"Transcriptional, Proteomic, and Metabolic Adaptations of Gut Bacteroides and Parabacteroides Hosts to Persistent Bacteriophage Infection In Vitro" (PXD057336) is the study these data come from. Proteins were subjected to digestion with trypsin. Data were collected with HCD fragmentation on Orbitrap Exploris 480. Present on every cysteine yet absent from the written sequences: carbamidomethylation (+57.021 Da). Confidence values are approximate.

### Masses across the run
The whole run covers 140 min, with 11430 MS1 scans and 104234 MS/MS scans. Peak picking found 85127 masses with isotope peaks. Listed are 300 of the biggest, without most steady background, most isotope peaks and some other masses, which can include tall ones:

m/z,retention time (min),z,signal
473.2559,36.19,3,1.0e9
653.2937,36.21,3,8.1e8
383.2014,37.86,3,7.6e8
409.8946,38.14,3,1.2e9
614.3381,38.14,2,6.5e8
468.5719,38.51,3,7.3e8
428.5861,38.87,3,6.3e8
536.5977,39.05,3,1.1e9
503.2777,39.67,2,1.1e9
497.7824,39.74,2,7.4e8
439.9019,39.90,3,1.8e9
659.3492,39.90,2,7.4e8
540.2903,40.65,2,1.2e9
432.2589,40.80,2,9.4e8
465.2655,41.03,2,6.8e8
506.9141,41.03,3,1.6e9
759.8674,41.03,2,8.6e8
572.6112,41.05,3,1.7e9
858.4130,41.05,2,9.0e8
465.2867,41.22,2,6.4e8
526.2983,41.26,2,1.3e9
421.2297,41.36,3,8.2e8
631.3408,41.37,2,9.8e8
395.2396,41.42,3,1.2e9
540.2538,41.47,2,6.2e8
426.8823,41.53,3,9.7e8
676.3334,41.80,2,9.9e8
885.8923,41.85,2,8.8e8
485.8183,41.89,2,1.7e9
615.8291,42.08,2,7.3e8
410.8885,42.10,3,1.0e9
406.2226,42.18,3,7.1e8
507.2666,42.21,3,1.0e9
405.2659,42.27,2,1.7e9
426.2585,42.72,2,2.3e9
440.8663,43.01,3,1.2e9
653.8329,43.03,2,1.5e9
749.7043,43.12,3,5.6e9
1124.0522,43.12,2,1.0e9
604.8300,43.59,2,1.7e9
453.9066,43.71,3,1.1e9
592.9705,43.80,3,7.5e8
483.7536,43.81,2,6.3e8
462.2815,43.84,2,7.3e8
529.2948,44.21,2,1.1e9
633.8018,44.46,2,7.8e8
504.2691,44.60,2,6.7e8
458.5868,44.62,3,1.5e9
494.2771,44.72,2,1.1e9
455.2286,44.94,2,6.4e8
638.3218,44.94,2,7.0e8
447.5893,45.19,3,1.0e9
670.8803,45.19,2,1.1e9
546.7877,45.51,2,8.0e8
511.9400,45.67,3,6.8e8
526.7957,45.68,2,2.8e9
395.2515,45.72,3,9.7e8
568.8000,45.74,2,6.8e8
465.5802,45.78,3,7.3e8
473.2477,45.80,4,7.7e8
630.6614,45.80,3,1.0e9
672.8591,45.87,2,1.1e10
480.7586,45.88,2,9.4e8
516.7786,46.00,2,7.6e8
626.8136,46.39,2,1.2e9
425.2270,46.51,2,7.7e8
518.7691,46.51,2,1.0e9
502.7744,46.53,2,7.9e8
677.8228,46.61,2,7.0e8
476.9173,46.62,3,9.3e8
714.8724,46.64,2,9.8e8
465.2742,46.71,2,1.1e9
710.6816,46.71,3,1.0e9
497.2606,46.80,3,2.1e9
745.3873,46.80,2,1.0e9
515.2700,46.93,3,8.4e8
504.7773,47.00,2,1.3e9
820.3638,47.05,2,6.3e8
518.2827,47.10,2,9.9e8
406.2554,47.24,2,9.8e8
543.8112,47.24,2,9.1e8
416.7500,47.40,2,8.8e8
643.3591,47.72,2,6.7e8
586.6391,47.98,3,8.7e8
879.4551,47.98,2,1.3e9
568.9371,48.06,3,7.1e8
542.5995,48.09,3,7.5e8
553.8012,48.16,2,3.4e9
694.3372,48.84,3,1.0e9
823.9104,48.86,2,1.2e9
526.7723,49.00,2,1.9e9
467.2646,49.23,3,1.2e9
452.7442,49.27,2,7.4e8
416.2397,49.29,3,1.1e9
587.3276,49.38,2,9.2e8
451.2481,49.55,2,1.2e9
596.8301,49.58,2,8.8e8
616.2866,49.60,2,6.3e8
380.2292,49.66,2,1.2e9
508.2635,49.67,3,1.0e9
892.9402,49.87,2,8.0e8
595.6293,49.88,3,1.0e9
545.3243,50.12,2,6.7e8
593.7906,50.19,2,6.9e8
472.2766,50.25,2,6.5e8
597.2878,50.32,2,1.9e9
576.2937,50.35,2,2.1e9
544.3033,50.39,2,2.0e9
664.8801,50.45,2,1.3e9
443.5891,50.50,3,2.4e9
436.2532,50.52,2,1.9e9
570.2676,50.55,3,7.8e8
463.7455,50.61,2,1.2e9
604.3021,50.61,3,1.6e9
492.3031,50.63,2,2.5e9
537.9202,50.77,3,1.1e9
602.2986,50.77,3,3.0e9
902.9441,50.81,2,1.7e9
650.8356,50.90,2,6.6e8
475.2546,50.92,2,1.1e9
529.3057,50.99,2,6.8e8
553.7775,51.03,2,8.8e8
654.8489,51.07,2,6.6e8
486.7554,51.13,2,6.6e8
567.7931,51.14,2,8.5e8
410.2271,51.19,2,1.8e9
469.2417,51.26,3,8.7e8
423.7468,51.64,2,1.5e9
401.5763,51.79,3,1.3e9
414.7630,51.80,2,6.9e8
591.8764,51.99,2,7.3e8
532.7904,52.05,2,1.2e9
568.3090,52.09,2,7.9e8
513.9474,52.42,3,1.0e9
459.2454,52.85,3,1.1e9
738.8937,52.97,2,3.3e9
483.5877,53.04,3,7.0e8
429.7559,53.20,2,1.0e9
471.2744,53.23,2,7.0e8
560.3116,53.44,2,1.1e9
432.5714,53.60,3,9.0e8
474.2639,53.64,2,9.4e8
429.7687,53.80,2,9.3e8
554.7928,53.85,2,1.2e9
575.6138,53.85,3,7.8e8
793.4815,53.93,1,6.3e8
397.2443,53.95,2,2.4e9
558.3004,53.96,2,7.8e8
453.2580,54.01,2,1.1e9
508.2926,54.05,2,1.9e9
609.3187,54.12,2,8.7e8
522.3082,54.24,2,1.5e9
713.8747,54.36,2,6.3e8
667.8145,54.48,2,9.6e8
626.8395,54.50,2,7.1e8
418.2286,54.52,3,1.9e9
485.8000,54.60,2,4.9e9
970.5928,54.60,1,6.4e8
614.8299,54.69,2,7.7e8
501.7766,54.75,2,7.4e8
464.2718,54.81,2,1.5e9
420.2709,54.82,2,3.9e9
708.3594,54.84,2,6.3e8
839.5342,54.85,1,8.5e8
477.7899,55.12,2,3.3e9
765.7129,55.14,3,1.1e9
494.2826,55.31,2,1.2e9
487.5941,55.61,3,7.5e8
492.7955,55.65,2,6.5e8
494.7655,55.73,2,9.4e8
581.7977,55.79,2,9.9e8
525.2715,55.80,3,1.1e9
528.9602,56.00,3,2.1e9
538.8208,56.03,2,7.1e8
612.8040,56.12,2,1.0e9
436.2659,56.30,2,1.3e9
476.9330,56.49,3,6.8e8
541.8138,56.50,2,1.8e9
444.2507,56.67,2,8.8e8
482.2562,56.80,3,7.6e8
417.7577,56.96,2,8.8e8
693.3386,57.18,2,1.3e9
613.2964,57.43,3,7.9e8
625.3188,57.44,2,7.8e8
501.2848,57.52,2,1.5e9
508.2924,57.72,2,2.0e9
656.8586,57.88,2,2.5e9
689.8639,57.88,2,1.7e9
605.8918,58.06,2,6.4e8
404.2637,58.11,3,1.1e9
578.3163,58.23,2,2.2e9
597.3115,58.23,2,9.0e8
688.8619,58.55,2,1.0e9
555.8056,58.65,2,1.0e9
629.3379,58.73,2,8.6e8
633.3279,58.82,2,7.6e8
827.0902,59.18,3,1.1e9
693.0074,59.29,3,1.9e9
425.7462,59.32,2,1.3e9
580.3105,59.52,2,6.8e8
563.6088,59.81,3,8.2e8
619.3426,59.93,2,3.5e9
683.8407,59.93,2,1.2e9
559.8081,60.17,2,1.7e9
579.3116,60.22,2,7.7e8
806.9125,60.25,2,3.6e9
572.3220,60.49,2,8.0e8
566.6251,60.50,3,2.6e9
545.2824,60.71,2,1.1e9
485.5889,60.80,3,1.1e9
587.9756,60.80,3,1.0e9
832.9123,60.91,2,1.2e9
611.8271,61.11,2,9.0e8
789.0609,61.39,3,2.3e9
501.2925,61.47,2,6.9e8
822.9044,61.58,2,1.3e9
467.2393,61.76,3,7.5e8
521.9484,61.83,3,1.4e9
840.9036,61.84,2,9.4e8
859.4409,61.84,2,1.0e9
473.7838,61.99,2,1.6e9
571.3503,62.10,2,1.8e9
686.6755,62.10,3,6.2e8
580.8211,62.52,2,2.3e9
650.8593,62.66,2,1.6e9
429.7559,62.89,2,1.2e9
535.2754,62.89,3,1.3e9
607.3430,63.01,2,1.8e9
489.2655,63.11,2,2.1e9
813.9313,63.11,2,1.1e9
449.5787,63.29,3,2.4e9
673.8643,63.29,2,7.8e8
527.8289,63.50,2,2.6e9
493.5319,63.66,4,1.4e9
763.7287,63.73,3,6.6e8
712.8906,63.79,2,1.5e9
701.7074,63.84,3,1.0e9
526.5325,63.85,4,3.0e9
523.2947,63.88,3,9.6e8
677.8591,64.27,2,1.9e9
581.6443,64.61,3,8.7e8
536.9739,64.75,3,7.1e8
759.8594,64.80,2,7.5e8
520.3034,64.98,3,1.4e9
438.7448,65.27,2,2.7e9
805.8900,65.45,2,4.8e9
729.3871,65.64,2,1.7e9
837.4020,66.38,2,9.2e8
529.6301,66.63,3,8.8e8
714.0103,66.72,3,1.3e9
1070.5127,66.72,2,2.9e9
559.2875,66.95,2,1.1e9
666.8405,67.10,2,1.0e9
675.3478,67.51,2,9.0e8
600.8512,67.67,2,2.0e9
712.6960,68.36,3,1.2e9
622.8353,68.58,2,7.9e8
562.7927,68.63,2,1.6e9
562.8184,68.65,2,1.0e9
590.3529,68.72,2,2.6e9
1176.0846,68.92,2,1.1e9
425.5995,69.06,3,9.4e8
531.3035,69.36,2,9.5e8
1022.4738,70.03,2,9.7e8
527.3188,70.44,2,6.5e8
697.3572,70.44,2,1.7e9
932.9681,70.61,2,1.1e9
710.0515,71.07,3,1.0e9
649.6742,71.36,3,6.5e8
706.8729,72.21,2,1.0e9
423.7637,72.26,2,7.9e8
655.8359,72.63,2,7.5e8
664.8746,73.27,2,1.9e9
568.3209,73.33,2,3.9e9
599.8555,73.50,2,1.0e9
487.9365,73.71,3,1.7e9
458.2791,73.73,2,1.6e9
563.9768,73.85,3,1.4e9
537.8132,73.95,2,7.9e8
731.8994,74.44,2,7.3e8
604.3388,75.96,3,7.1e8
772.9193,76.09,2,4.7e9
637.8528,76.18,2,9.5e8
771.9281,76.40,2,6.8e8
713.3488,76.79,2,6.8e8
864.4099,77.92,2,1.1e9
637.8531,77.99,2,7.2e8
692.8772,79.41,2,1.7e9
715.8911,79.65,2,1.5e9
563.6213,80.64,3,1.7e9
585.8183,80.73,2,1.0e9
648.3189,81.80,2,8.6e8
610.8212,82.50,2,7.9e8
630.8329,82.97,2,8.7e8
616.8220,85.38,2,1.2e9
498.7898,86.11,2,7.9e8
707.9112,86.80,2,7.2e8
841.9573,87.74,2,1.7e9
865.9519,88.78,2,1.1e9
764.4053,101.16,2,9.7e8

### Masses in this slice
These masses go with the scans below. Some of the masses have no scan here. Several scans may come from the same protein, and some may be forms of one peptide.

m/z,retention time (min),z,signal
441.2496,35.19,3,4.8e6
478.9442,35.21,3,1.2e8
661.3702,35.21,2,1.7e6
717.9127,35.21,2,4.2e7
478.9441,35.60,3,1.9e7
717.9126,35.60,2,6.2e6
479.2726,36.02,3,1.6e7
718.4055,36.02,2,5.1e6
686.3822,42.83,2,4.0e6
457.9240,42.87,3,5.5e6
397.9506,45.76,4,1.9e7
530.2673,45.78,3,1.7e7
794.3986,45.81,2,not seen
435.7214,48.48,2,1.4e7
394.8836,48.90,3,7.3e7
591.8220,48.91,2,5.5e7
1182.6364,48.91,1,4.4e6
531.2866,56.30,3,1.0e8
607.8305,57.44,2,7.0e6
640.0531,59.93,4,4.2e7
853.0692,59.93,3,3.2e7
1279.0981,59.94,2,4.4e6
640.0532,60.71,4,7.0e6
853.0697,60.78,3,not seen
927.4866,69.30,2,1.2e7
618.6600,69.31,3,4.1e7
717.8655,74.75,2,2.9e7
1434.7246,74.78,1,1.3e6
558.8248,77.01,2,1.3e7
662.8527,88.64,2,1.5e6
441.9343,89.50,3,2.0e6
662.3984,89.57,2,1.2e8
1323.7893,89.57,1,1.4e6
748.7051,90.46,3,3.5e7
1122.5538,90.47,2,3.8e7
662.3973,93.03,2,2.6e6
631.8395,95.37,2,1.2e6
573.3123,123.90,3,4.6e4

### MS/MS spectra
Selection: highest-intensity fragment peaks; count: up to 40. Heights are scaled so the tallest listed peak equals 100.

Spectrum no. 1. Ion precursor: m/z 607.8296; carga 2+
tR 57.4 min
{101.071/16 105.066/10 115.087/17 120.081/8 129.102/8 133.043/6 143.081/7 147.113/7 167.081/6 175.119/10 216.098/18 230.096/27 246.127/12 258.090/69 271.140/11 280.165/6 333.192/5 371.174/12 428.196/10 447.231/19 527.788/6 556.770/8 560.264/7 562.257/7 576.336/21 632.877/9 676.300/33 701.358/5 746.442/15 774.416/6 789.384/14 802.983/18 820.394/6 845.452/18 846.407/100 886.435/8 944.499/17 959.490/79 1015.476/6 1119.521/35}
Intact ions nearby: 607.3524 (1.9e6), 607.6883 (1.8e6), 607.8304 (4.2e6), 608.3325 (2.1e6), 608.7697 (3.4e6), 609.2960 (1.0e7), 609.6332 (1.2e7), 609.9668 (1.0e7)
Best candidate: AAQVAEQALWK
Confidence in the match: 90%
Source protein: Glycosyl transferase (DWX27_22695, A0AAQ0LIY0, Bacteroides intestinalis)
Interpreted peaks: y1 (147.113), y2 (333.192), y6 (774.416), y7 (845.452), b2 (143.081), b3 (271.140), y1-H2O (129.102), y9-H2O(2+) (527.788), a2 (115.087), immonium Q (101.071)

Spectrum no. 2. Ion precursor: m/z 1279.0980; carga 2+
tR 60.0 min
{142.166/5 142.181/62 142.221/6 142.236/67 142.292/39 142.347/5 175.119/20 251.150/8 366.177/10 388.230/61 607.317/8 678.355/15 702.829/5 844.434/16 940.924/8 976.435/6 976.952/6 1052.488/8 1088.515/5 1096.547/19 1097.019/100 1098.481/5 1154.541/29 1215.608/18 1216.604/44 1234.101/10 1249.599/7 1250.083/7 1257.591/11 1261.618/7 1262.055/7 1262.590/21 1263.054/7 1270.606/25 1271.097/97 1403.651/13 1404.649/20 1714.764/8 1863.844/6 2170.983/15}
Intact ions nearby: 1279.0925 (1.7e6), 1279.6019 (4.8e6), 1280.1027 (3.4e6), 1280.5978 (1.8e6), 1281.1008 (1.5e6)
Best candidate: LHDIQAPTYDCNREPIMDVNR
Confidence in the match: 90%
Source protein: Multifunctional fusion protein (lpxC, A0A412PAC7, Bacteroides intestinalis)
Interpreted peaks: y1 (175.119), y3 (388.230), y7 (844.434), y11 (1403.651), b2 (251.150), b3 (366.177), b5 (607.317), b6 (678.355), b10 (1154.541), y11 iso1 (1404.649)

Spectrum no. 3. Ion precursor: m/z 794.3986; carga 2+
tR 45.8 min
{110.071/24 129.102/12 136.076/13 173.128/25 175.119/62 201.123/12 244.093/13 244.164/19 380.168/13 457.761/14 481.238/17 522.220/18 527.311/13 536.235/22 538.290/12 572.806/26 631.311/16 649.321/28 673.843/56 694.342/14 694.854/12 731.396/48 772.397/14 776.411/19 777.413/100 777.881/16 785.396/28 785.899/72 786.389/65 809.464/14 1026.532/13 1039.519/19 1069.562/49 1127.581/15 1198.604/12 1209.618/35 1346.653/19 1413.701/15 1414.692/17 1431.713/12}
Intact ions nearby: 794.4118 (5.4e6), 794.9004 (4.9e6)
Best candidate: NQHGINDGVEVLHR
Confidence in the match: 60%
Source protein: a variant or close relative of Glycosyl transferase (DWX27_22695, A0AAQ0LIY0, Bacteroides intestinalis), if the peptide is right
Interpreted peaks: y1 (175.119), y7 (809.464), b3 (380.168), b13 (1413.701), precursor-H2O(2+) (785.396), precursor-NH3(2+) (785.899), immonium H (110.071), b13 iso1 (1414.692)

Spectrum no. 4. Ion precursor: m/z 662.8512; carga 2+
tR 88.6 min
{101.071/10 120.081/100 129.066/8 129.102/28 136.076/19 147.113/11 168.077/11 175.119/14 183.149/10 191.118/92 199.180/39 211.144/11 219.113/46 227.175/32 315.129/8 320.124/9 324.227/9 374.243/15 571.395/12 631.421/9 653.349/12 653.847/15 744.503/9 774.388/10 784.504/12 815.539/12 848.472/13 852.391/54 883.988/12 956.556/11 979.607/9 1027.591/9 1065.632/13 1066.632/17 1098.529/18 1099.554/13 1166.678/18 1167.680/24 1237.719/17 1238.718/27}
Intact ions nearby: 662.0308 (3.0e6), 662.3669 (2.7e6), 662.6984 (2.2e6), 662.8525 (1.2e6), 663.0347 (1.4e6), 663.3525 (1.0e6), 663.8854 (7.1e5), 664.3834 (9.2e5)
Best candidate: IIFVPCYLDGK
Confidence in the match: 90%
Source protein: Glycosyl transferase (DWX27_22695, A0AAQ0LIY0, Bacteroides intestinalis)
Interpreted peaks: y1 (147.113), y7 (852.391), y9 (1098.529), b2 (227.175), b3 (374.243), y1-H2O (129.102), a2 (199.180), precursor-H2O(2+) (653.847), immonium F (120.081), immonium Y (136.076)

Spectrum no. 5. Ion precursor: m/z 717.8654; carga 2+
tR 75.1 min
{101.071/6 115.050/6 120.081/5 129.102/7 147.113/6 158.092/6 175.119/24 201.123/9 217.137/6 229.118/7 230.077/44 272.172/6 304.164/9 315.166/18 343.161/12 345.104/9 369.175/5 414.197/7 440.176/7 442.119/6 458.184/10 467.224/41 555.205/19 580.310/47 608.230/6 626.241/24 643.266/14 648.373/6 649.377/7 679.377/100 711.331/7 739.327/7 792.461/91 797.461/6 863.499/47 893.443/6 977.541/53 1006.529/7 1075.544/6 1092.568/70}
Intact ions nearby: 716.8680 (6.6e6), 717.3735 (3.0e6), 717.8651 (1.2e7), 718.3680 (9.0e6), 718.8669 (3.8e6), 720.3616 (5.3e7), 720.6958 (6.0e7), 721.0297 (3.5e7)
Best candidate: GGDLDNAIVIYER
Confidence in the match: 99%
Source protein: Multifunctional fusion protein (lpxC, A0A412PAC7, Bacteroides intestinalis)
Interpreted peaks: y1 (175.119), y2 (304.164), y3 (467.224), y4 (580.310), y5 (679.377), y6 (792.461), y7 (863.499), y8 (977.541), y9 (1092.568), b2 (115.050), b3 (230.077), b4 (343.161), b5 (458.184), b7 (643.266), y1-NH3 (158.092), y9-NH3 (1075.544), b5-H2O (440.176), b6-NH3 (555.205), b7-NH3 (626.241), b8-NH3 (739.327), a4 (315.166), internal-DL-CO (201.123), internal-DL (229.118), internal-LDNA (414.197)

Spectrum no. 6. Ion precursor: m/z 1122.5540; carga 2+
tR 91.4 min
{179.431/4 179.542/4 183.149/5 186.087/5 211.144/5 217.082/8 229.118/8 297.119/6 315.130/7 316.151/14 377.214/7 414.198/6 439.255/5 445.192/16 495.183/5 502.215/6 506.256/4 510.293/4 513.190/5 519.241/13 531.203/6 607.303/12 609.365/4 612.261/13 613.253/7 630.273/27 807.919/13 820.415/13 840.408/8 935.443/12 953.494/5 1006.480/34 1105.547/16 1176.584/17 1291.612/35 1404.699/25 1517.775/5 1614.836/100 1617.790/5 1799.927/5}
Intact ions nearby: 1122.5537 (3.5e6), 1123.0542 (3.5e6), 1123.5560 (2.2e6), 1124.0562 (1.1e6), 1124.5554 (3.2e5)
Best candidate: TDVEGQPIIDAVADNVTETTR
Confidence in the match: 99%
Source protein: Multifunctional fusion protein (lpxC, A0A412PAC7, Bacteroides intestinalis)
Interpreted peaks: y3 (377.214), y4 (506.256), y5 (607.303), y7 (820.415), y8 (935.443), y9 (1006.480), y10 (1105.547), y11 (1176.584), y12 (1291.612), y13 (1404.699), y14 (1517.775), y15 (1614.836), y15(2+) (807.919), y17 (1799.927), b2 (217.082), b3 (316.151), b4 (445.192), b5 (502.215), b6 (630.273), b8 (840.408), b9 (953.494), b6-H2O (612.261), internal-PI-CO (183.149), internal-GQ (186.087), internal-PI (211.144), internal-VE (229.118), internal-EGQ-H2O (297.119), internal-EGQ (315.130), internal-VEGQ (414.198), internal-PIID (439.255), internal-PIIDA (510.293), internal-PIIDAV (609.365)

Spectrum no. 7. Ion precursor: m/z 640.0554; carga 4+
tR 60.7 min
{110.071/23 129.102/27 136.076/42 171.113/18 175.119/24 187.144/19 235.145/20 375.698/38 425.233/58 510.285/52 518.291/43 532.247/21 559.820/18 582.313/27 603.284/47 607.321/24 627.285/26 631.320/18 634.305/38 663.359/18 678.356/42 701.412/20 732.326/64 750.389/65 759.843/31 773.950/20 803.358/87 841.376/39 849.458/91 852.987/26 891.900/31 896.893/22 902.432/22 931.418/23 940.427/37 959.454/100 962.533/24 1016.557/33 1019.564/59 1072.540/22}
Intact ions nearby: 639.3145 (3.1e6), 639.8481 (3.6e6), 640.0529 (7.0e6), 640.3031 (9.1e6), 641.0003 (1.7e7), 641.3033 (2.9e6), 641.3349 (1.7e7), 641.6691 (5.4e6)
Same neutral mass as scan 2, at another charge. The peaks in common include scan 2's b5, b6 and y1.
Best candidate: LHDIQAPTYDCNREPIMDVNR
Confidence in the match: 90%
Source protein: Multifunctional fusion protein (lpxC, A0A412PAC7, Bacteroides intestinalis)
Interpreted peaks: y1 (175.119), y12(2+) (759.843), y13(2+) (841.376), y14(2+) (891.900), y15(2+) (940.427), y15(3+) (627.285), b5 (607.321), b6 (678.356), y15-H2O(2+) (931.418), immonium H (110.071), immonium Y (136.076)
Likely also present: DRVPGGPAVIGVAEAENNR, charge 3, m/z 641.00; its peaks: y4 (532.247), y5 (603.284), y6 (732.326), b8 (750.389), b9 (849.458), y8 (902.432), y9 (959.454), b11 (1019.564), y10 (1072.540)

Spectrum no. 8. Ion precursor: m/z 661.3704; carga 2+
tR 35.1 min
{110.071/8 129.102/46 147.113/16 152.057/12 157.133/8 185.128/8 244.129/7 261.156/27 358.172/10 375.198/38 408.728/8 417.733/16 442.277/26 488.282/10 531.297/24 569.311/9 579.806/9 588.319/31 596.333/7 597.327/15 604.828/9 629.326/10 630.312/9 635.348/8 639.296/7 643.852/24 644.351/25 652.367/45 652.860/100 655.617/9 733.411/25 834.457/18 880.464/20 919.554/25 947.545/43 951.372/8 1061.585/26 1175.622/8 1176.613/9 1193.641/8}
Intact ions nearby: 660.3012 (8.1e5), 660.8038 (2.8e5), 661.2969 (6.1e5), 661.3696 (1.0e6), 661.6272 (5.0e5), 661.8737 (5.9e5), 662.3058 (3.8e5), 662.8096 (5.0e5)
Best candidate: IATRPGHTINNK
Confidence in the match: 99%
Source protein: Multifunctional fusion protein (lpxC, A0A412PAC7, Bacteroides intestinalis)
Interpreted peaks: y1 (147.113), y2 (261.156), y3 (375.198), y4 (488.282), y8 (880.464), y10(2+) (569.311), y11(2+) (604.828), b2 (185.128), b4 (442.277), b7 (733.411), b8 (834.457), b8(2+) (417.733), b9 (947.545), b10 (1061.585), b10(2+) (531.297), b11 (1175.622), b11(2+) (588.319), y1-H2O (129.102), y2-NH3 (244.129), y3-NH3 (358.172), b8-H2O(2+) (408.728), b11-NH3(2+) (579.806), a2 (157.133), a9 (919.554), precursor-H2O(2+) (652.367), precursor-NH3(2+) (652.860), immonium H (110.071)

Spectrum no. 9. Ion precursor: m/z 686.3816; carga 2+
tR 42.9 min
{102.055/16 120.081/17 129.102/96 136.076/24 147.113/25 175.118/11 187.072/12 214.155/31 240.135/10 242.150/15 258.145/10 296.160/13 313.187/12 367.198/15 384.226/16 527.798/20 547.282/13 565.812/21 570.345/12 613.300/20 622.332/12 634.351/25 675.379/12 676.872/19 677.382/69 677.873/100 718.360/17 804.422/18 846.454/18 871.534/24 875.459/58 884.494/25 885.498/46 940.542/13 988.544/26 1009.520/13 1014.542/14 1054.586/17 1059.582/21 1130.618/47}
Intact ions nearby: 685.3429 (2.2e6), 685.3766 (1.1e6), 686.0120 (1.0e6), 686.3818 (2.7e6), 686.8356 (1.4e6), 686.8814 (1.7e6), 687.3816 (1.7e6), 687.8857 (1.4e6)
Best candidate: QIAAIAEKGDVTR
Confidence in the match: 99%
Source protein: Putative pantothenate kinase (HMPREF2531_04051, A0A139KY62, Bacteroides intestinalis)
Interpreted peaks: y1 (175.118), y5 (547.282), y6 (675.379), y7 (804.422), y8 (875.459), y9 (988.544), y10 (1059.582), y11 (1130.618), y11(2+) (565.812), b2 (242.150), b3 (313.187), b4 (384.226), b3-NH3 (296.160), b4-NH3 (367.198), a2 (214.155), precursor-H2O(2+) (677.382), precursor-NH3(2+) (677.873), internal-EK-H2O (240.135), internal-EK (258.145), immonium E (102.055)

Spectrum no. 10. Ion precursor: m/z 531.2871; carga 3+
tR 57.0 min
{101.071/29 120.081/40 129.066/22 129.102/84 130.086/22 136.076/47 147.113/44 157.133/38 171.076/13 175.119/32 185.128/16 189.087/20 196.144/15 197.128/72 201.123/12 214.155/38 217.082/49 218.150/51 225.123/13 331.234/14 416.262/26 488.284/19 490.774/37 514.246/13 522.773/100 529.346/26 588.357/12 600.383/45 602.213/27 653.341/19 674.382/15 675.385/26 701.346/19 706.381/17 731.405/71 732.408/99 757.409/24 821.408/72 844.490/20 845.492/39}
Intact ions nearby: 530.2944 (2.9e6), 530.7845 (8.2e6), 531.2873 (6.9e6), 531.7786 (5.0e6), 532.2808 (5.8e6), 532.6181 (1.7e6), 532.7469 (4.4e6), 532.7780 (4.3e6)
Best candidate: ALGKTDDYQALIQR
Confidence in the match: 90%
Source protein: Glycoside hydrolase family 92 protein (DWW10_08700, A0A412YB14, Bacteroides intestinalis)
Interpreted peaks: y1 (175.119), y3 (416.262), y4 (529.346), y5 (600.383), b2 (185.128), b7 (701.346), a2 (157.133), a3 (214.155), immonium Q (101.071), immonium Y (136.076)
Likely also present: TDIGSVALER, charge 2, m/z 530.79; its peaks: b2 (217.082), y4 (488.284), y6 (674.382), y7 (731.405), b8 (757.409), y8 (844.490)

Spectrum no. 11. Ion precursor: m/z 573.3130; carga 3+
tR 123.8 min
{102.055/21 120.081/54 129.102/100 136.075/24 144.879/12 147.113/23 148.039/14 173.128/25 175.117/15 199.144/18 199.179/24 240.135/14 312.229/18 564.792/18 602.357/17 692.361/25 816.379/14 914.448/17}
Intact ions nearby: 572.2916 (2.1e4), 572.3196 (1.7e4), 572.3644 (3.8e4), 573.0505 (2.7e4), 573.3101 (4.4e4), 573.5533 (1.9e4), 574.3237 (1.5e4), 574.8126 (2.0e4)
Best candidate: unidentified

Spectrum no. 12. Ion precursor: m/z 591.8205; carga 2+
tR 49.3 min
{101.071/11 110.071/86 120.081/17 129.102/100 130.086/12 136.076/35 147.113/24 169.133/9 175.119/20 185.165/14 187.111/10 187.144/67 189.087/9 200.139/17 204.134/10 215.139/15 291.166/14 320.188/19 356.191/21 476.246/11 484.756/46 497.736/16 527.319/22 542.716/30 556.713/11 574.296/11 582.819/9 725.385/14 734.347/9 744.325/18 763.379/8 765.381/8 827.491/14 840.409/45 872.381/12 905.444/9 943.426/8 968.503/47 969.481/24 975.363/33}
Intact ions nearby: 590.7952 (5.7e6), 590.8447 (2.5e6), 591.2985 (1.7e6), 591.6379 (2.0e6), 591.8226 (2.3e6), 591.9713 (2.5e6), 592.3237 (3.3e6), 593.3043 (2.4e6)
Best candidate: TLKDSFSLSGK
Confidence in the match: 99%
Source protein: Multifunctional fusion protein (lpxC, A0A412PAC7, Bacteroides intestinalis)
Interpreted peaks: y1 (147.113), y2 (204.134), y3 (291.166), y7 (725.385), y8 (840.409), y9 (968.503), y9(2+) (484.756), b2 (215.139), y1-H2O (129.102), y1-NH3 (130.086), y9-NH3(2+) (476.246), a2 (187.144), precursor-H2O(2+) (582.819), immonium F (120.081)

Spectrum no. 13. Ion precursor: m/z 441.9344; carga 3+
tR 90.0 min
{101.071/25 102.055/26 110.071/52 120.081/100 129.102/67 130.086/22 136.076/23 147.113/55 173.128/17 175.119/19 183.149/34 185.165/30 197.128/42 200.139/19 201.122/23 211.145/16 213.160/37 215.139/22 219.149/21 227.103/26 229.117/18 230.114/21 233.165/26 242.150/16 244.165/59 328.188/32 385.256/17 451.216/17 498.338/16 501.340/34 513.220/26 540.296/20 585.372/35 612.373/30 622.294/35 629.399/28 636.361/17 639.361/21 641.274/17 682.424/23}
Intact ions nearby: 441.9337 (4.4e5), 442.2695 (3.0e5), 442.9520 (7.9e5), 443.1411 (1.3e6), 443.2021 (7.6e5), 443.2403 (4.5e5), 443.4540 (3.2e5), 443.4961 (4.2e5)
Best candidate: EIEPLLQAGLIK
Confidence in the match: 90%
Source protein: Multifunctional fusion protein (lpxC, A0A412PAC7, Bacteroides intestinalis)
Interpreted peaks: y1 (147.113), y5 (501.340), y6 (629.399), y1-H2O (129.102), y1-NH3 (130.086), y6-NH3 (612.373), b4-H2O (451.216), a1 (102.055), a2 (215.139), immonium Q (101.071)

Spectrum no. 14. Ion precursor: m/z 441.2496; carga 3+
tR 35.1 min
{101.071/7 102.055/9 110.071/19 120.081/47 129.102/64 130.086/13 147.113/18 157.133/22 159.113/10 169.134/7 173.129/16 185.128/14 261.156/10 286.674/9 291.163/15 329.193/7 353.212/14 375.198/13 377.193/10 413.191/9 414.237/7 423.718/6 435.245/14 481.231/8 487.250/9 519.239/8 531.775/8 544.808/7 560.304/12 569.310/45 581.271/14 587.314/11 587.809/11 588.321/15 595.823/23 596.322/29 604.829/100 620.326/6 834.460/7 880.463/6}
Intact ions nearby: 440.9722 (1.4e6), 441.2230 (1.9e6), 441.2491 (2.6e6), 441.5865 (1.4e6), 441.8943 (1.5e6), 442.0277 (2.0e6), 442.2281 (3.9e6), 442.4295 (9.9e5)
Same neutral mass as scan 8, at another charge and at about the same time. Shared peaks include scan 8's b8, b11(2+), y1, y2, y3, y8, y10(2+) and y11(2+).
Best candidate: IATRPGHTINNK
Confidence in the match: 99%
Source protein: Multifunctional fusion protein (lpxC, A0A412PAC7, Bacteroides intestinalis)
Interpreted peaks: y1 (147.113), y2 (261.156), y3 (375.198), y8 (880.463), y10(2+) (569.310), y11(2+) (604.829), b2 (185.128), b8 (834.460), b11(2+) (588.321), y1-H2O (129.102), y1-NH3 (130.086), y10-H2O(2+) (560.304), y11-H2O(2+) (595.823), a2 (157.133), precursor-H2O(3+) (435.245), internal-ATR (329.193), immonium H (110.071), y11-H2O(2+) iso1 (596.322)

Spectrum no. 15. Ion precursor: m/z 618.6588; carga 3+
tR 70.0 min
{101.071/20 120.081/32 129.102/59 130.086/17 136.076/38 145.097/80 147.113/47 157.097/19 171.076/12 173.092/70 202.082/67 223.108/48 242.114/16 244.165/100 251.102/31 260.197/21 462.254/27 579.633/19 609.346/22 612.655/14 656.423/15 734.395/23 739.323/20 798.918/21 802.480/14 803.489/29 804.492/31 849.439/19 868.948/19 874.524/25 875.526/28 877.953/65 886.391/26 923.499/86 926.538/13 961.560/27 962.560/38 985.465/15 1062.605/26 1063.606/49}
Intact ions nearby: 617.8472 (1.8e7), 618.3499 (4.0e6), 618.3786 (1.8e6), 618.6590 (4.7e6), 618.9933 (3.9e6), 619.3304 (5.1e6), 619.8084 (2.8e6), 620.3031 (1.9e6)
Best candidate: VGTEEQNAVKDFYIIK
Confidence in the match: 90%
Source protein: Multifunctional fusion protein (lpxC, A0A412PAC7, Bacteroides intestinalis)
Interpreted peaks: y1 (147.113), y2 (260.197), y7 (926.538), y12(2+) (734.395), y13(2+) (798.918), y14(2+) (849.439), y15(2+) (877.953), b2 (157.097), y1-NH3 (130.086), y15-H2O(2+) (868.948), a2 (129.102), precursor-H2O(3+) (612.655), immonium Q (101.071), immonium F (120.081), immonium Y (136.076)

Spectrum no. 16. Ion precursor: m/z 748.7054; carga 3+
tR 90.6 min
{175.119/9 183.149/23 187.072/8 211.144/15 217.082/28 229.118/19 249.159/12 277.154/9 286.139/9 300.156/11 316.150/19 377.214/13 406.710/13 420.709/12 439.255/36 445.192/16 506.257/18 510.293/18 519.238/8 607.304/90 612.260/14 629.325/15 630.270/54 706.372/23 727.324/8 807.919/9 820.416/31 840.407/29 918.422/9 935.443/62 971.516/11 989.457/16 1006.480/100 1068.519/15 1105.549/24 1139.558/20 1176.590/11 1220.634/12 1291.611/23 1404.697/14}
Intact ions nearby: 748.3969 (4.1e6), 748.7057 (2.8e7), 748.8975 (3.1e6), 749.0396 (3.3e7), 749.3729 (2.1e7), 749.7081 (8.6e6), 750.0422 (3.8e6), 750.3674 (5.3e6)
The same neutral mass as scan 6, at another charge. Shared peaks include scan 6's y7, y8, y9, y10, y11, y12, y13 and y15(2+).
Best candidate: TDVEGQPIIDAVADNVTETTR
Confidence in the match: 99%
Source protein: Multifunctional fusion protein (lpxC, A0A412PAC7, Bacteroides intestinalis)
Interpreted peaks: y1 (175.119), y3 (377.214), y4 (506.257), y5 (607.304), y6 (706.372), y7 (820.416), y8 (935.443), y9 (1006.480), y10 (1105.549), y11 (1176.590), y12 (1291.611), y13 (1404.697), y15(2+) (807.919), b2 (217.082), b3 (316.150), b4 (445.192), b6 (630.270), b7 (727.324), b8 (840.407), b10 (1068.519), b11 (1139.558), y8-NH3 (918.422), y9-NH3 (989.457), b6-H2O (612.260), internal-PI-CO (183.149), internal-EG (187.072), internal-PI (211.144), internal-VE (229.118), internal-VEG (286.139), internal-IDA (300.156), internal-PIID (439.255), internal-PIIDA (510.293)

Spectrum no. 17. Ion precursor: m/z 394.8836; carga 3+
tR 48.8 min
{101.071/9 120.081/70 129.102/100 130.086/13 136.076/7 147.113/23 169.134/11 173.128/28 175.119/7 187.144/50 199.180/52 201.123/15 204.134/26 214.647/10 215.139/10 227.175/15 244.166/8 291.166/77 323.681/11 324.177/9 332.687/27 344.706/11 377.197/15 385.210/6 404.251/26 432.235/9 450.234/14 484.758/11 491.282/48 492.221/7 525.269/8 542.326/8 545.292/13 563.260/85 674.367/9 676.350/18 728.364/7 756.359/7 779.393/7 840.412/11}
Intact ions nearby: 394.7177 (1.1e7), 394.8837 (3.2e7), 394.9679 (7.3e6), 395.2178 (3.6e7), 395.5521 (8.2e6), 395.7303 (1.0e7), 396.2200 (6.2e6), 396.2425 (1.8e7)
Same neutral mass as scan 12, in a different charge state and at about the same time. The peaks in common include that scan's b2, y1, y2, y3, y8 and y9(2+).
Best candidate: TLKDSFSLSGK
Confidence in the match: 99%
Source protein: Multifunctional fusion protein (lpxC, A0A412PAC7, Bacteroides intestinalis)
Interpreted peaks: y1 (147.113), y2 (204.134), y3 (291.166), y4 (404.251), y5 (491.282), y8 (840.412), y9(2+) (484.758), b2 (215.139), b5 (545.292), b7 (779.393), y1-H2O (129.102), y1-NH3 (130.086), a2 (187.144), internal-SL-CO (173.128), internal-SL (201.123), immonium F (120.081)

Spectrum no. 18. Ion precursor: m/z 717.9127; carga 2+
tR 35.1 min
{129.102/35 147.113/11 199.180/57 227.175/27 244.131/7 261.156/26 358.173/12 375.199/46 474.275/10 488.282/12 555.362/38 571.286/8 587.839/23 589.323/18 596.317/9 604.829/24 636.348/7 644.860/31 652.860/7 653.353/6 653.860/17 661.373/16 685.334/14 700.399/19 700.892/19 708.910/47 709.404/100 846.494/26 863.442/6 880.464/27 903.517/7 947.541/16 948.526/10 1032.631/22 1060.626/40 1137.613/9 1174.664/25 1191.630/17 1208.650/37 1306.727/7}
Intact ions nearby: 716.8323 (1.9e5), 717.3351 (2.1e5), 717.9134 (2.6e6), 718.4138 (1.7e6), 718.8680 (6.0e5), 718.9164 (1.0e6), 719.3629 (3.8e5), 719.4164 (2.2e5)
Against scan 14, the neutral mass is about 113.08 Da heavier. The two peak together, so the shorter may have broken off the longer in the ion source. The peaks in common include that scan's y1, y2, y3, y8 and y11(2+). Moved by the same mass, divided by the ion's charge: scan 14's b8 to 947.541 (b9 here), b11(2+) to 644.860 (b12(2+) here).
Best candidate: IIATRPGHTINNK
Confidence in the match: 99%
Source protein: Multifunctional fusion protein (lpxC, A0A412PAC7, Bacteroides intestinalis)
Interpreted peaks: y1 (147.113), y2 (261.156), y3 (375.199), y4 (488.282), y8 (880.464), y10 (1137.613), y11 (1208.650), y11(2+) (604.829), y12(2+) (661.373), b2 (227.175), b5 (555.362), b8 (846.494), b9 (947.541), b9(2+) (474.275), b10 (1060.626), b11 (1174.664), b11(2+) (587.839), b12(2+) (644.860), y1-H2O (129.102), y2-NH3 (244.131), y3-NH3 (358.173), y8-NH3 (863.442), y11-NH3 (1191.630), y11-NH3(2+) (596.317), y12-NH3(2+) (652.860), b12-NH3(2+) (636.348), a2 (199.180), a10 (1032.631), precursor-H2O(2+) (708.910), precursor-NH3(2+) (709.404)

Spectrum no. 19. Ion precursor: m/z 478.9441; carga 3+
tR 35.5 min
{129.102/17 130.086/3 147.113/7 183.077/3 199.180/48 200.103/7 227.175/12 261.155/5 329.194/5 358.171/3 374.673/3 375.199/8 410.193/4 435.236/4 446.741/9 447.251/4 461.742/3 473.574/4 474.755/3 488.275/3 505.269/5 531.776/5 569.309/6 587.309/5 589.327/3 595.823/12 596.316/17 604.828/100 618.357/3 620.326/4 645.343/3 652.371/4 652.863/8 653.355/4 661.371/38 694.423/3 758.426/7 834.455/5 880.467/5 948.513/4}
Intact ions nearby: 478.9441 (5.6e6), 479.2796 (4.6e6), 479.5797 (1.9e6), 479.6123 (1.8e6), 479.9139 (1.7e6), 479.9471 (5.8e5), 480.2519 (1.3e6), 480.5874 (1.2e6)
The same neutral mass as scan 18, in a different charge state and at about the same time. The peaks in common include that scan's b2, y1, y2, y3, y4, y8, y11(2+) and y12(2+).
Best candidate: IIATRPGHTINNK
Confidence in the match: 99%
Source protein: Multifunctional fusion protein (lpxC, A0A412PAC7, Bacteroides intestinalis)
Interpreted peaks: y1 (147.113), y2 (261.155), y3 (375.199), y4 (488.275), y5 (589.327), y8 (880.467), y10(2+) (569.309), y11(2+) (604.828), y12(2+) (661.371), b2 (227.175), y1-H2O (129.102), y1-NH3 (130.086), y3-NH3 (358.171), y11-H2O(2+) (595.823), y11-NH3(2+) (596.316), y12-H2O(2+) (652.371), y12-NH3(2+) (652.863), a2 (199.180), internal-ATR (329.194)

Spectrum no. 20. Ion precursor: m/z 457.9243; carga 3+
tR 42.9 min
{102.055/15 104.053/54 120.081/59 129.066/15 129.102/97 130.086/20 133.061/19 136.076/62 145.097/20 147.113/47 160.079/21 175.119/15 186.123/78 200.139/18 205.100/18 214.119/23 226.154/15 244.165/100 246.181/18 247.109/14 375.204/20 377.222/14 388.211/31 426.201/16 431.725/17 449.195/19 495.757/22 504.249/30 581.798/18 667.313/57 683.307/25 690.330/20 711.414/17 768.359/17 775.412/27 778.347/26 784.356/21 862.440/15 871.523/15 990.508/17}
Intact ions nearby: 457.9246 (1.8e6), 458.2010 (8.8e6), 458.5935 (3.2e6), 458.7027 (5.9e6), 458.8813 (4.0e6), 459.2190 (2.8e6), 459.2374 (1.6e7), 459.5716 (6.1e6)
Best candidate: QIAAIAEKGDVTR
Confidence in the match: 60%
Also possible: TILAGTGFTYTVK - 10%
More than one sequence is compatible with the scan.
Source protein: Putative pantothenate kinase (HMPREF2531_04051, A0A139KY62, Bacteroides intestinalis), if the peptide is right
Interpreted peaks (first sequence): y1 (175.119), immonium E (102.055)
Likely also present: M[Oxidation]TYEMPK, charge 2, m/z 458.20; its peaks: y1 (147.113), y2 (244.165), y3 (375.204), y4 (504.249), y5 (667.313), y6 (768.359)

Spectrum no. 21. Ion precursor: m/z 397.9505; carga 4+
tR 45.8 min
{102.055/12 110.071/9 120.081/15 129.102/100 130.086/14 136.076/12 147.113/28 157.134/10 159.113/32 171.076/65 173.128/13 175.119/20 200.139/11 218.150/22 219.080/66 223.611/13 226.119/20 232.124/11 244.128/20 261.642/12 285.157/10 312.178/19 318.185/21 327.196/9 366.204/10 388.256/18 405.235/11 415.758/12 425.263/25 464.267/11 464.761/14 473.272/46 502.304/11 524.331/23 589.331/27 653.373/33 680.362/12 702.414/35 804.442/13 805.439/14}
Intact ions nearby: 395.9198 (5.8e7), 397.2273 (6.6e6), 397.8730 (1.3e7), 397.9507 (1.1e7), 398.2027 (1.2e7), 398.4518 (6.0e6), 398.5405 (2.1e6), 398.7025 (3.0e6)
Best candidate: NQHGIDDGVEVLHR
Confidence in the match: 90%
Source protein: Glycosyl transferase (DWX27_22695, A0AAQ0LIY0, Bacteroides intestinalis)
Interpreted peaks: y1 (175.119), y2 (312.178), y3 (425.263), y4 (524.331), y5 (653.373), y7(2+) (405.235), y5-H2O(2+) (318.185), immonium E (102.055), immonium H (110.071)

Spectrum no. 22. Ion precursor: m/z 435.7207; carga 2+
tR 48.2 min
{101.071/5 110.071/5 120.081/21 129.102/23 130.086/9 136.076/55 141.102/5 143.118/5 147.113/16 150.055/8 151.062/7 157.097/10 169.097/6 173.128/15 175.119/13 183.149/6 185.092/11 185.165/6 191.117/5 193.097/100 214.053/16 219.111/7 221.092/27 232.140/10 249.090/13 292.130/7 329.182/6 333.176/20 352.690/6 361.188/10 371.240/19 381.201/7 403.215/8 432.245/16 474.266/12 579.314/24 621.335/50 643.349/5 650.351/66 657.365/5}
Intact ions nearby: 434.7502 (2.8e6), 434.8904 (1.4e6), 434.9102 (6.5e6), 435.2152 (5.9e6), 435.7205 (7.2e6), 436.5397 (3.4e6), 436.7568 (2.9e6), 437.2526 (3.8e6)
Best candidate: GYAFVGEK
Confidence in the match: 99%
Source protein: Multifunctional fusion protein (lpxC, A0A412PAC7, Bacteroides intestinalis)
Interpreted peaks: y1 (147.113), y3 (333.176), y4 (432.245), y5 (579.314), y6 (650.351), b2 (221.092), b3 (292.130), y1-H2O (129.102), y1-NH3 (130.086), a2 (193.097), internal-VG (157.097), internal-AF-CO (191.117), internal-AF (219.111), immonium F (120.081), immonium Y (136.076)

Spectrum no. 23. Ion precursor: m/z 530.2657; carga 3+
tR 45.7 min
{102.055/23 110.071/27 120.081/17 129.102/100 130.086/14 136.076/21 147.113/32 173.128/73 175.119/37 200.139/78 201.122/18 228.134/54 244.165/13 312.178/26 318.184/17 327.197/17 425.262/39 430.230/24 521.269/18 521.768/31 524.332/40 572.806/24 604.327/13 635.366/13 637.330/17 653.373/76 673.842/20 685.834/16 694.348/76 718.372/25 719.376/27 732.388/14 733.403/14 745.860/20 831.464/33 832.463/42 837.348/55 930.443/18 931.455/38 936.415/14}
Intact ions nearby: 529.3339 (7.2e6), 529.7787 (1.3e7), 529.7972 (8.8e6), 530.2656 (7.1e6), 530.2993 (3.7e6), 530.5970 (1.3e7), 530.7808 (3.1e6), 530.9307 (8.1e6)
Same neutral mass as scan 21, in a different charge state and at about the same time. Shared peaks include scan 21's y1, y2, y3, y4 and y5.
Best candidate: NQHGIDDGVEVLHR
Confidence in the match: 99%
Source protein: Glycosyl transferase (DWX27_22695, A0AAQ0LIY0, Bacteroides intestinalis)
Interpreted peaks: y1 (175.119), y2 (312.178), y3 (425.262), y4 (524.332), y5 (653.373), y12(2+) (673.842), b8 (837.348), b9 (936.415), y5-H2O (635.366), y5-H2O(2+) (318.184), immonium E (102.055), immonium H (110.071)

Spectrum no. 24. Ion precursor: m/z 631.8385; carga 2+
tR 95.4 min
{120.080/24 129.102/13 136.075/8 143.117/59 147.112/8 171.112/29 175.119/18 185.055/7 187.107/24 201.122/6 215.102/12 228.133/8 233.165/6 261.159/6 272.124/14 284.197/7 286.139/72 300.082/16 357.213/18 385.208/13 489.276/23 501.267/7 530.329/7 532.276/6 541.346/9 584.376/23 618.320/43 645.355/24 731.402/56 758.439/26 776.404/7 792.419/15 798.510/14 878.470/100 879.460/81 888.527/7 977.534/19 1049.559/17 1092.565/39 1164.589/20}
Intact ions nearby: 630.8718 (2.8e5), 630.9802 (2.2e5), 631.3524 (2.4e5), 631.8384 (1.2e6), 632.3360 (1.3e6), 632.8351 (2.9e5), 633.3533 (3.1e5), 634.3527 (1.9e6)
Best candidate: GIDVFLESLNR
Confidence in the match: 99%
Source protein: Glycosyl transferase (DWX27_22695, A0AAQ0LIY0, Bacteroides intestinalis)
Interpreted peaks: y1 (175.119), y4 (489.276), y5 (618.320), y6 (731.402), y7 (878.470), y8 (977.534), y9 (1092.565), b2 (171.112), b3 (286.139), b4 (385.208), b5 (532.276), b6 (645.355), a2 (143.117), a4 (357.213), internal-SL (201.122), internal-LN (228.133), internal-FL-CO (233.165), internal-FL (261.159), immonium F (120.080)
Likely also present: VDGLSFDILER, charge 2, m/z 632.33; its peaks: b2 (215.102), b3 (272.124), y4 (530.329), y6 (792.419), y7 (879.460), y9 (1049.559), y10 (1164.589)

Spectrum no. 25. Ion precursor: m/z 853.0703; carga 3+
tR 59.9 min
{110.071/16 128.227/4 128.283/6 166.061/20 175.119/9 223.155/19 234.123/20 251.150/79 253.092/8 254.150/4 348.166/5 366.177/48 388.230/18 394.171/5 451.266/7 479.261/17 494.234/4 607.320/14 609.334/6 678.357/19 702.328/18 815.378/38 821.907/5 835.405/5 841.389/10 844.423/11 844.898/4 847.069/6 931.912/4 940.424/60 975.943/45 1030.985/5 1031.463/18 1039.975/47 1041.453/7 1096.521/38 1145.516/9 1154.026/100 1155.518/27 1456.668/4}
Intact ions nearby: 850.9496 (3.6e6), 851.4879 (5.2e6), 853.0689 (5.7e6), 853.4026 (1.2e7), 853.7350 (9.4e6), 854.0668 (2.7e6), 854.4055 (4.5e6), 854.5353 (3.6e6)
The same neutral mass as scan 7, in a different charge state. Shared peaks include that scan's b5, b6, y1 and y15(2+).
Best candidate: LHDIQAPTYDCNREPIMDVNR
Confidence in the match: 99%
Source protein: Multifunctional fusion protein (lpxC, A0A412PAC7, Bacteroides intestinalis)
Interpreted peaks: y1 (175.119), y3 (388.230), y11(2+) (702.328), y15(2+) (940.424), y16(2+) (975.943), y17(2+) (1039.975), y18(2+) (1096.521), y19(2+) (1154.026), y20(3+) (815.378), b2 (251.150), b3 (366.177), b4 (479.261), b5 (607.320), b6 (678.357), y15-NH3(2+) (931.912), y17-NH3(2+) (1031.463), y19-NH3(2+) (1145.516), b3-H2O (348.166), a2 (223.155), a4 (451.266), precursor-H2O(3+) (847.069), internal-HD (253.092), internal-HDIQ (494.234), immonium H (110.071)

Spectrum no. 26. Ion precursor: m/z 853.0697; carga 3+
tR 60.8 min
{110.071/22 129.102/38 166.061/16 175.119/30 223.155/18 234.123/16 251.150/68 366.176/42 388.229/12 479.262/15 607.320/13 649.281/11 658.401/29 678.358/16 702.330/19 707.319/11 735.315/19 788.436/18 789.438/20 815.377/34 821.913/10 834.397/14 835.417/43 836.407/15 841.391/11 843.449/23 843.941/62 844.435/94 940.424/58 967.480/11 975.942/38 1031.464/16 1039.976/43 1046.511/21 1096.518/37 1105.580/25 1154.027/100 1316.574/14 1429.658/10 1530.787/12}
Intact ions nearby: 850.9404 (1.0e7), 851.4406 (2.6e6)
Same precursor as scan 25. Shared peaks include scan 25's y3, y11(2+), y15(2+), y16(2+), y17(2+), y18(2+), y19(2+) and y20(3+).
Best candidate: LHDIQAPTYDCNREPIMDVNR
Confidence in the match: 99%
Source protein: Multifunctional fusion protein (lpxC, A0A412PAC7, Bacteroides intestinalis)
Interpreted peaks: y1 (175.119), y3 (388.229), y7 (844.435), y11(2+) (702.330), y15(2+) (940.424), y16(2+) (975.942), y17(2+) (1039.976), y18(2+) (1096.518), y19(2+) (1154.027), y20(3+) (815.377), b2 (251.150), b3 (366.176), b4 (479.262), b5 (607.320), b6 (678.358), y17-NH3(2+) (1031.464), b11-NH3(2+) (649.281), a2 (223.155), immonium H (110.071)

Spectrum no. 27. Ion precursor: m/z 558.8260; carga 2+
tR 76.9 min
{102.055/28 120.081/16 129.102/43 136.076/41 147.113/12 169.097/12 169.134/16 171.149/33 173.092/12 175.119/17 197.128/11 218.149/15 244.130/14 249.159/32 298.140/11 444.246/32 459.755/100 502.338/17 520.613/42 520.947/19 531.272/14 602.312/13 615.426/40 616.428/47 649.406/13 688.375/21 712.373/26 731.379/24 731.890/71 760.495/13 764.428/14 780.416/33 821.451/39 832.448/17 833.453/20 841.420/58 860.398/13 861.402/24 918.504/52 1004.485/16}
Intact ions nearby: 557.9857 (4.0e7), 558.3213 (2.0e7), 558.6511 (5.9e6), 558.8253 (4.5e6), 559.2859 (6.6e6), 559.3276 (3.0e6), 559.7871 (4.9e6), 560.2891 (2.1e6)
Best candidate: VVPGDTLIFR
Confidence in the match: 60%
Also possible: VVPGDTLLFR - 20%; VVPGDTIIFR - 20%
The sequence fits with Ile and with Leu.
Source protein: Multifunctional fusion protein (lpxC, A0A412PAC7, Bacteroides intestinalis)
Interpreted peaks (first sequence): y1 (175.119), y5 (649.406), y6 (764.428), y7 (821.451), y8 (918.504), y8(2+) (459.755), a2 (171.149), immonium F (120.081)
Likely also present: KFLLLPVEEASPEAK, charge 3, m/z 557.65; its peaks: y1 (147.113), y2 (218.149), y4 (444.246), b4 (502.338), y6 (602.312), b5 (615.426), y8 (860.398)

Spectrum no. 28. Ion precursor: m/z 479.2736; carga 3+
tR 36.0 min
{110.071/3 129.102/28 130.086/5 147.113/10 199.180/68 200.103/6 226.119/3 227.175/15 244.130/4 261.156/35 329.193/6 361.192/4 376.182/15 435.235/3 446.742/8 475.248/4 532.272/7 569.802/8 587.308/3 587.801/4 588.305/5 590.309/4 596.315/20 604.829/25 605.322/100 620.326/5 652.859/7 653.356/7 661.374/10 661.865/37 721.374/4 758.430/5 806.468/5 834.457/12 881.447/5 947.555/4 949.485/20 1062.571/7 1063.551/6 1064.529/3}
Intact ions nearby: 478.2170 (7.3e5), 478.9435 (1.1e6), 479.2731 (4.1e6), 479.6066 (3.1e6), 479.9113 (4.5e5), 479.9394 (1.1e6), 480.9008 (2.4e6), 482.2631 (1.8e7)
Compared with scan 18, this peptide measures about 0.99 Da heavier. Shared peaks include scan 18's b2, y1 and y2. Moved by the same mass, divided by the ion's charge: that scan's y3 to 376.182, y8 to 881.447, y11(2+) to 605.322, y12(2+) to 661.865.
Best candidate: IIATRPGHTIN[Deamidated]NK
Confidence in the match: 95%
Source protein: Multifunctional fusion protein (lpxC, A0A412PAC7, Bacteroides intestinalis)
Interpreted peaks: y1 (147.113), y2 (261.156), y3 (376.182), y5 (590.309), y8 (881.447), y10(2+) (569.802), y11(2+) (605.322), y12(2+) (661.865), b2 (227.175), y1-H2O (129.102), y1-NH3 (130.086), y2-NH3 (244.130), y11-H2O(2+) (596.315), y12-H2O(2+) (652.859), a2 (199.180), internal-ATR (329.193), immonium H (110.071), y12-H2O(2+) iso1 (653.356)

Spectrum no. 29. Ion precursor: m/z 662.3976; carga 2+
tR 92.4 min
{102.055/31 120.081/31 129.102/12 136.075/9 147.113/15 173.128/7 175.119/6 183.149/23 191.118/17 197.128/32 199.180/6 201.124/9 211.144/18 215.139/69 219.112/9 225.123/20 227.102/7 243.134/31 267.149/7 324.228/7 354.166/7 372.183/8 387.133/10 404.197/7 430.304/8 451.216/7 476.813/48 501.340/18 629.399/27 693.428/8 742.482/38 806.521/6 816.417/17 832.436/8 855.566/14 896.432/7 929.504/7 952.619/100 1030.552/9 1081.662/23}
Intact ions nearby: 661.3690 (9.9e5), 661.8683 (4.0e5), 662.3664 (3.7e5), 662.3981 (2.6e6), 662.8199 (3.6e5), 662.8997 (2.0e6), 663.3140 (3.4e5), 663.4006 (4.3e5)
The same neutral mass as scan 13, at another charge, but 2 min later. The peaks in common include that scan's y1, y5 and y6.
Best candidate: EIEPLLQAGLIK
Confidence in the match: 99%
Source protein: Multifunctional fusion protein (lpxC, A0A412PAC7, Bacteroides intestinalis)
Interpreted peaks: y1 (147.113), y4 (430.304), y5 (501.340), y6 (629.399), y7 (742.482), y8 (855.566), y9 (952.619), y9(2+) (476.813), y10 (1081.662), b2 (243.134), y1-H2O (129.102), b2-H2O (225.123), b3-H2O (354.166), b4-H2O (451.216), a1 (102.055), a2 (215.139), internal-PL-CO (183.149), internal-PL (211.144), internal-EP (227.102), internal-PLL (324.228)

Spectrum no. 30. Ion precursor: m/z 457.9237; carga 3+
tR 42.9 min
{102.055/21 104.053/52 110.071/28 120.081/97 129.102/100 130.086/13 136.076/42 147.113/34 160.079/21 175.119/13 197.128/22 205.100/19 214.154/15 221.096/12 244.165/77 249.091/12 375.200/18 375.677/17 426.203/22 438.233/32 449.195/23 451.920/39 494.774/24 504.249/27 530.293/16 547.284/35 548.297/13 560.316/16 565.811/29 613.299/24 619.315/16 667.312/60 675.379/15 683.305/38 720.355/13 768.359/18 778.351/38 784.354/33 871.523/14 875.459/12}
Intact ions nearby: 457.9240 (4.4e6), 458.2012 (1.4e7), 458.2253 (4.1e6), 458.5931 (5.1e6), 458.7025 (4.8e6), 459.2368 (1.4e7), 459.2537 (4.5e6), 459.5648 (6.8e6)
The same neutral mass as scan 9, at another charge and at about the same time. The peaks in common include that scan's y1, y5, y6, y8 and y11(2+).
Best candidate: QIAAIAEKGDVTR
Confidence in the match: 99%
Source protein: Putative pantothenate kinase (HMPREF2531_04051, A0A139KY62, Bacteroides intestinalis)
Interpreted peaks: y1 (175.119), y5 (547.284), y6 (675.379), y8 (875.459), y8(2+) (438.233), y9(2+) (494.774), y10(2+) (530.293), y11(2+) (565.811), a2 (214.154), precursor-H2O(3+) (451.920), immonium E (102.055)

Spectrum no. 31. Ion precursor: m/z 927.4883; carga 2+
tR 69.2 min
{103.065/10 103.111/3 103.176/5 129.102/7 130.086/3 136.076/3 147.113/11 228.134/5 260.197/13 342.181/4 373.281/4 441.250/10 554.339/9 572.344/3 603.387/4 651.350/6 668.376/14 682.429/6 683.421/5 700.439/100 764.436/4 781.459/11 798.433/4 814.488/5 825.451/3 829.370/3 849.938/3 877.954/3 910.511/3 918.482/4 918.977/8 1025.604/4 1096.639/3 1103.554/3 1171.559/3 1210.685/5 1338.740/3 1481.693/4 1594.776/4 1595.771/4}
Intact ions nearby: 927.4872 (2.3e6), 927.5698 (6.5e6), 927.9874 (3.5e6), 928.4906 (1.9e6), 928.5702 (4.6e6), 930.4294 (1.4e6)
The same neutral mass as scan 15, in a different charge state. Shared peaks include scan 15's y1, y2 and y15(2+).
Best candidate: VGTEEQNAVKDFYIIK
Confidence in the match: 99%
Source protein: Multifunctional fusion protein (lpxC, A0A412PAC7, Bacteroides intestinalis)
Interpreted peaks: y1 (147.113), y2 (260.197), y3 (373.281), y6 (798.433), y8 (1025.604), y9 (1096.639), y10 (1210.685), y11 (1338.740), y15(2+) (877.954), b8 (829.370), b11 (1171.559), b13 (1481.693), b14 (1594.776), y1-NH3 (130.086), a2 (129.102), precursor-H2O(2+) (918.482), precursor-NH3(2+) (918.977), immonium Y (136.076), b14 iso1 (1595.771)

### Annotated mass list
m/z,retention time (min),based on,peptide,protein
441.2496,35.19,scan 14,IATRPGHTINNK,lpxC
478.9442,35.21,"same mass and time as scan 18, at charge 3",IIATRPGHTINNK,lpxC
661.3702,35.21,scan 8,IATRPGHTINNK,lpxC
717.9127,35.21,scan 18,IIATRPGHTINNK,lpxC
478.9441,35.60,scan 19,IIATRPGHTINNK,lpxC
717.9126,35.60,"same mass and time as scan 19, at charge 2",IIATRPGHTINNK,lpxC
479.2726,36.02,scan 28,IIATRPGHTIN[Deamidated]NK,lpxC
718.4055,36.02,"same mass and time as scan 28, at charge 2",IIATRPGHTIN[Deamidated]NK,lpxC
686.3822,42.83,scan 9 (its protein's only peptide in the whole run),QIAAIAEKGDVTR,Putative pantothenate kinase (A0A139KY62) (rests on one peptide)
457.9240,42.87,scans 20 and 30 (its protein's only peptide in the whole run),QIAAIAEKGDVTR,Putative pantothenate kinase (A0A139KY62) (rests on one peptide)
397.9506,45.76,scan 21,NQHGIDDGVEVLHR,Glycosyl transferase (A0AAQ0LIY0)
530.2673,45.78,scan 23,NQHGIDDGVEVLHR,Glycosyl transferase (A0AAQ0LIY0)
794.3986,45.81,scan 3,NQHGINDGVEVLHR (uncertain),"a variant or close relative of Glycosyl transferase (A0AAQ0LIY0), if the peptide is right"
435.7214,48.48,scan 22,GYAFVGEK,lpxC
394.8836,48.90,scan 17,TLKDSFSLSGK,lpxC
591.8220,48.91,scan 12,TLKDSFSLSGK,lpxC
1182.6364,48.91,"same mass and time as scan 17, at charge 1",TLKDSFSLSGK,lpxC
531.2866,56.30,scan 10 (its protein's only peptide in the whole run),ALGKTDDYQALIQR,Glycoside hydrolase family 92 protein (A0A412YB14) (rests on one peptide)
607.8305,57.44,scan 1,AAQVAEQALWK,Glycosyl transferase (A0AAQ0LIY0)
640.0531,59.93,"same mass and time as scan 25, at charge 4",LHDIQAPTYDCNREPIMDVNR,lpxC
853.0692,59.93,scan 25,LHDIQAPTYDCNREPIMDVNR,lpxC
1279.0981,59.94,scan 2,LHDIQAPTYDCNREPIMDVNR,lpxC
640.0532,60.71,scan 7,LHDIQAPTYDCNREPIMDVNR,lpxC
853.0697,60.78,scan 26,LHDIQAPTYDCNREPIMDVNR,lpxC
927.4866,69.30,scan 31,VGTEEQNAVKDFYIIK,lpxC
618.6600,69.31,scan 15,VGTEEQNAVKDFYIIK,lpxC
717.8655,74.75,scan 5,GGDLDNAIVIYER,lpxC
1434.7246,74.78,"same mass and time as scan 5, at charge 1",GGDLDNAIVIYER,lpxC
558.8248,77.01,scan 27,VVPGDTLIFR (I or L uncertain),lpxC
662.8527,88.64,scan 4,IIFVPCYLDGK,Glycosyl transferase (A0AAQ0LIY0)
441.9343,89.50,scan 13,EIEPLLQAGLIK,lpxC
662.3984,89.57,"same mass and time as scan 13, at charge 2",EIEPLLQAGLIK,lpxC
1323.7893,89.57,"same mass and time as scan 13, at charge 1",EIEPLLQAGLIK,lpxC
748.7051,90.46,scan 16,TDVEGQPIIDAVADNVTETTR,lpxC
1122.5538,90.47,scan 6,TDVEGQPIIDAVADNVTETTR,lpxC
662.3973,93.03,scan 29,EIEPLLQAGLIK,lpxC
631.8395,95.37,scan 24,GIDVFLESLNR,Glycosyl transferase (A0AAQ0LIY0)
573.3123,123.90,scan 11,unlabelled,-

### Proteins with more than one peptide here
- Scans 1, 4, 21, 23 and 24: 4 peptides of Glycosyl transferase (DWX27_22695, A0AAQ0LIY0, Bacteroides intestinalis). These scans cover residues 317-327, 405-415, 473-486 and 520-530 of its 553 residues. Scan 3 may belong here too.
- Scans 2, 5, 6, 7, 8, 12, 13, 14, 15, 16, 17, 18, 19, 22, 25, 26, 27, 28, 29 and 31: 10 peptides of Multifunctional fusion protein (lpxC, A0A412PAC7, Bacteroides intestinalis). These scans cover residues 6-16, 42-62, 117-132, 195-219, 280-292, 303-323, 414-423 and 439-446 of its 461 residues.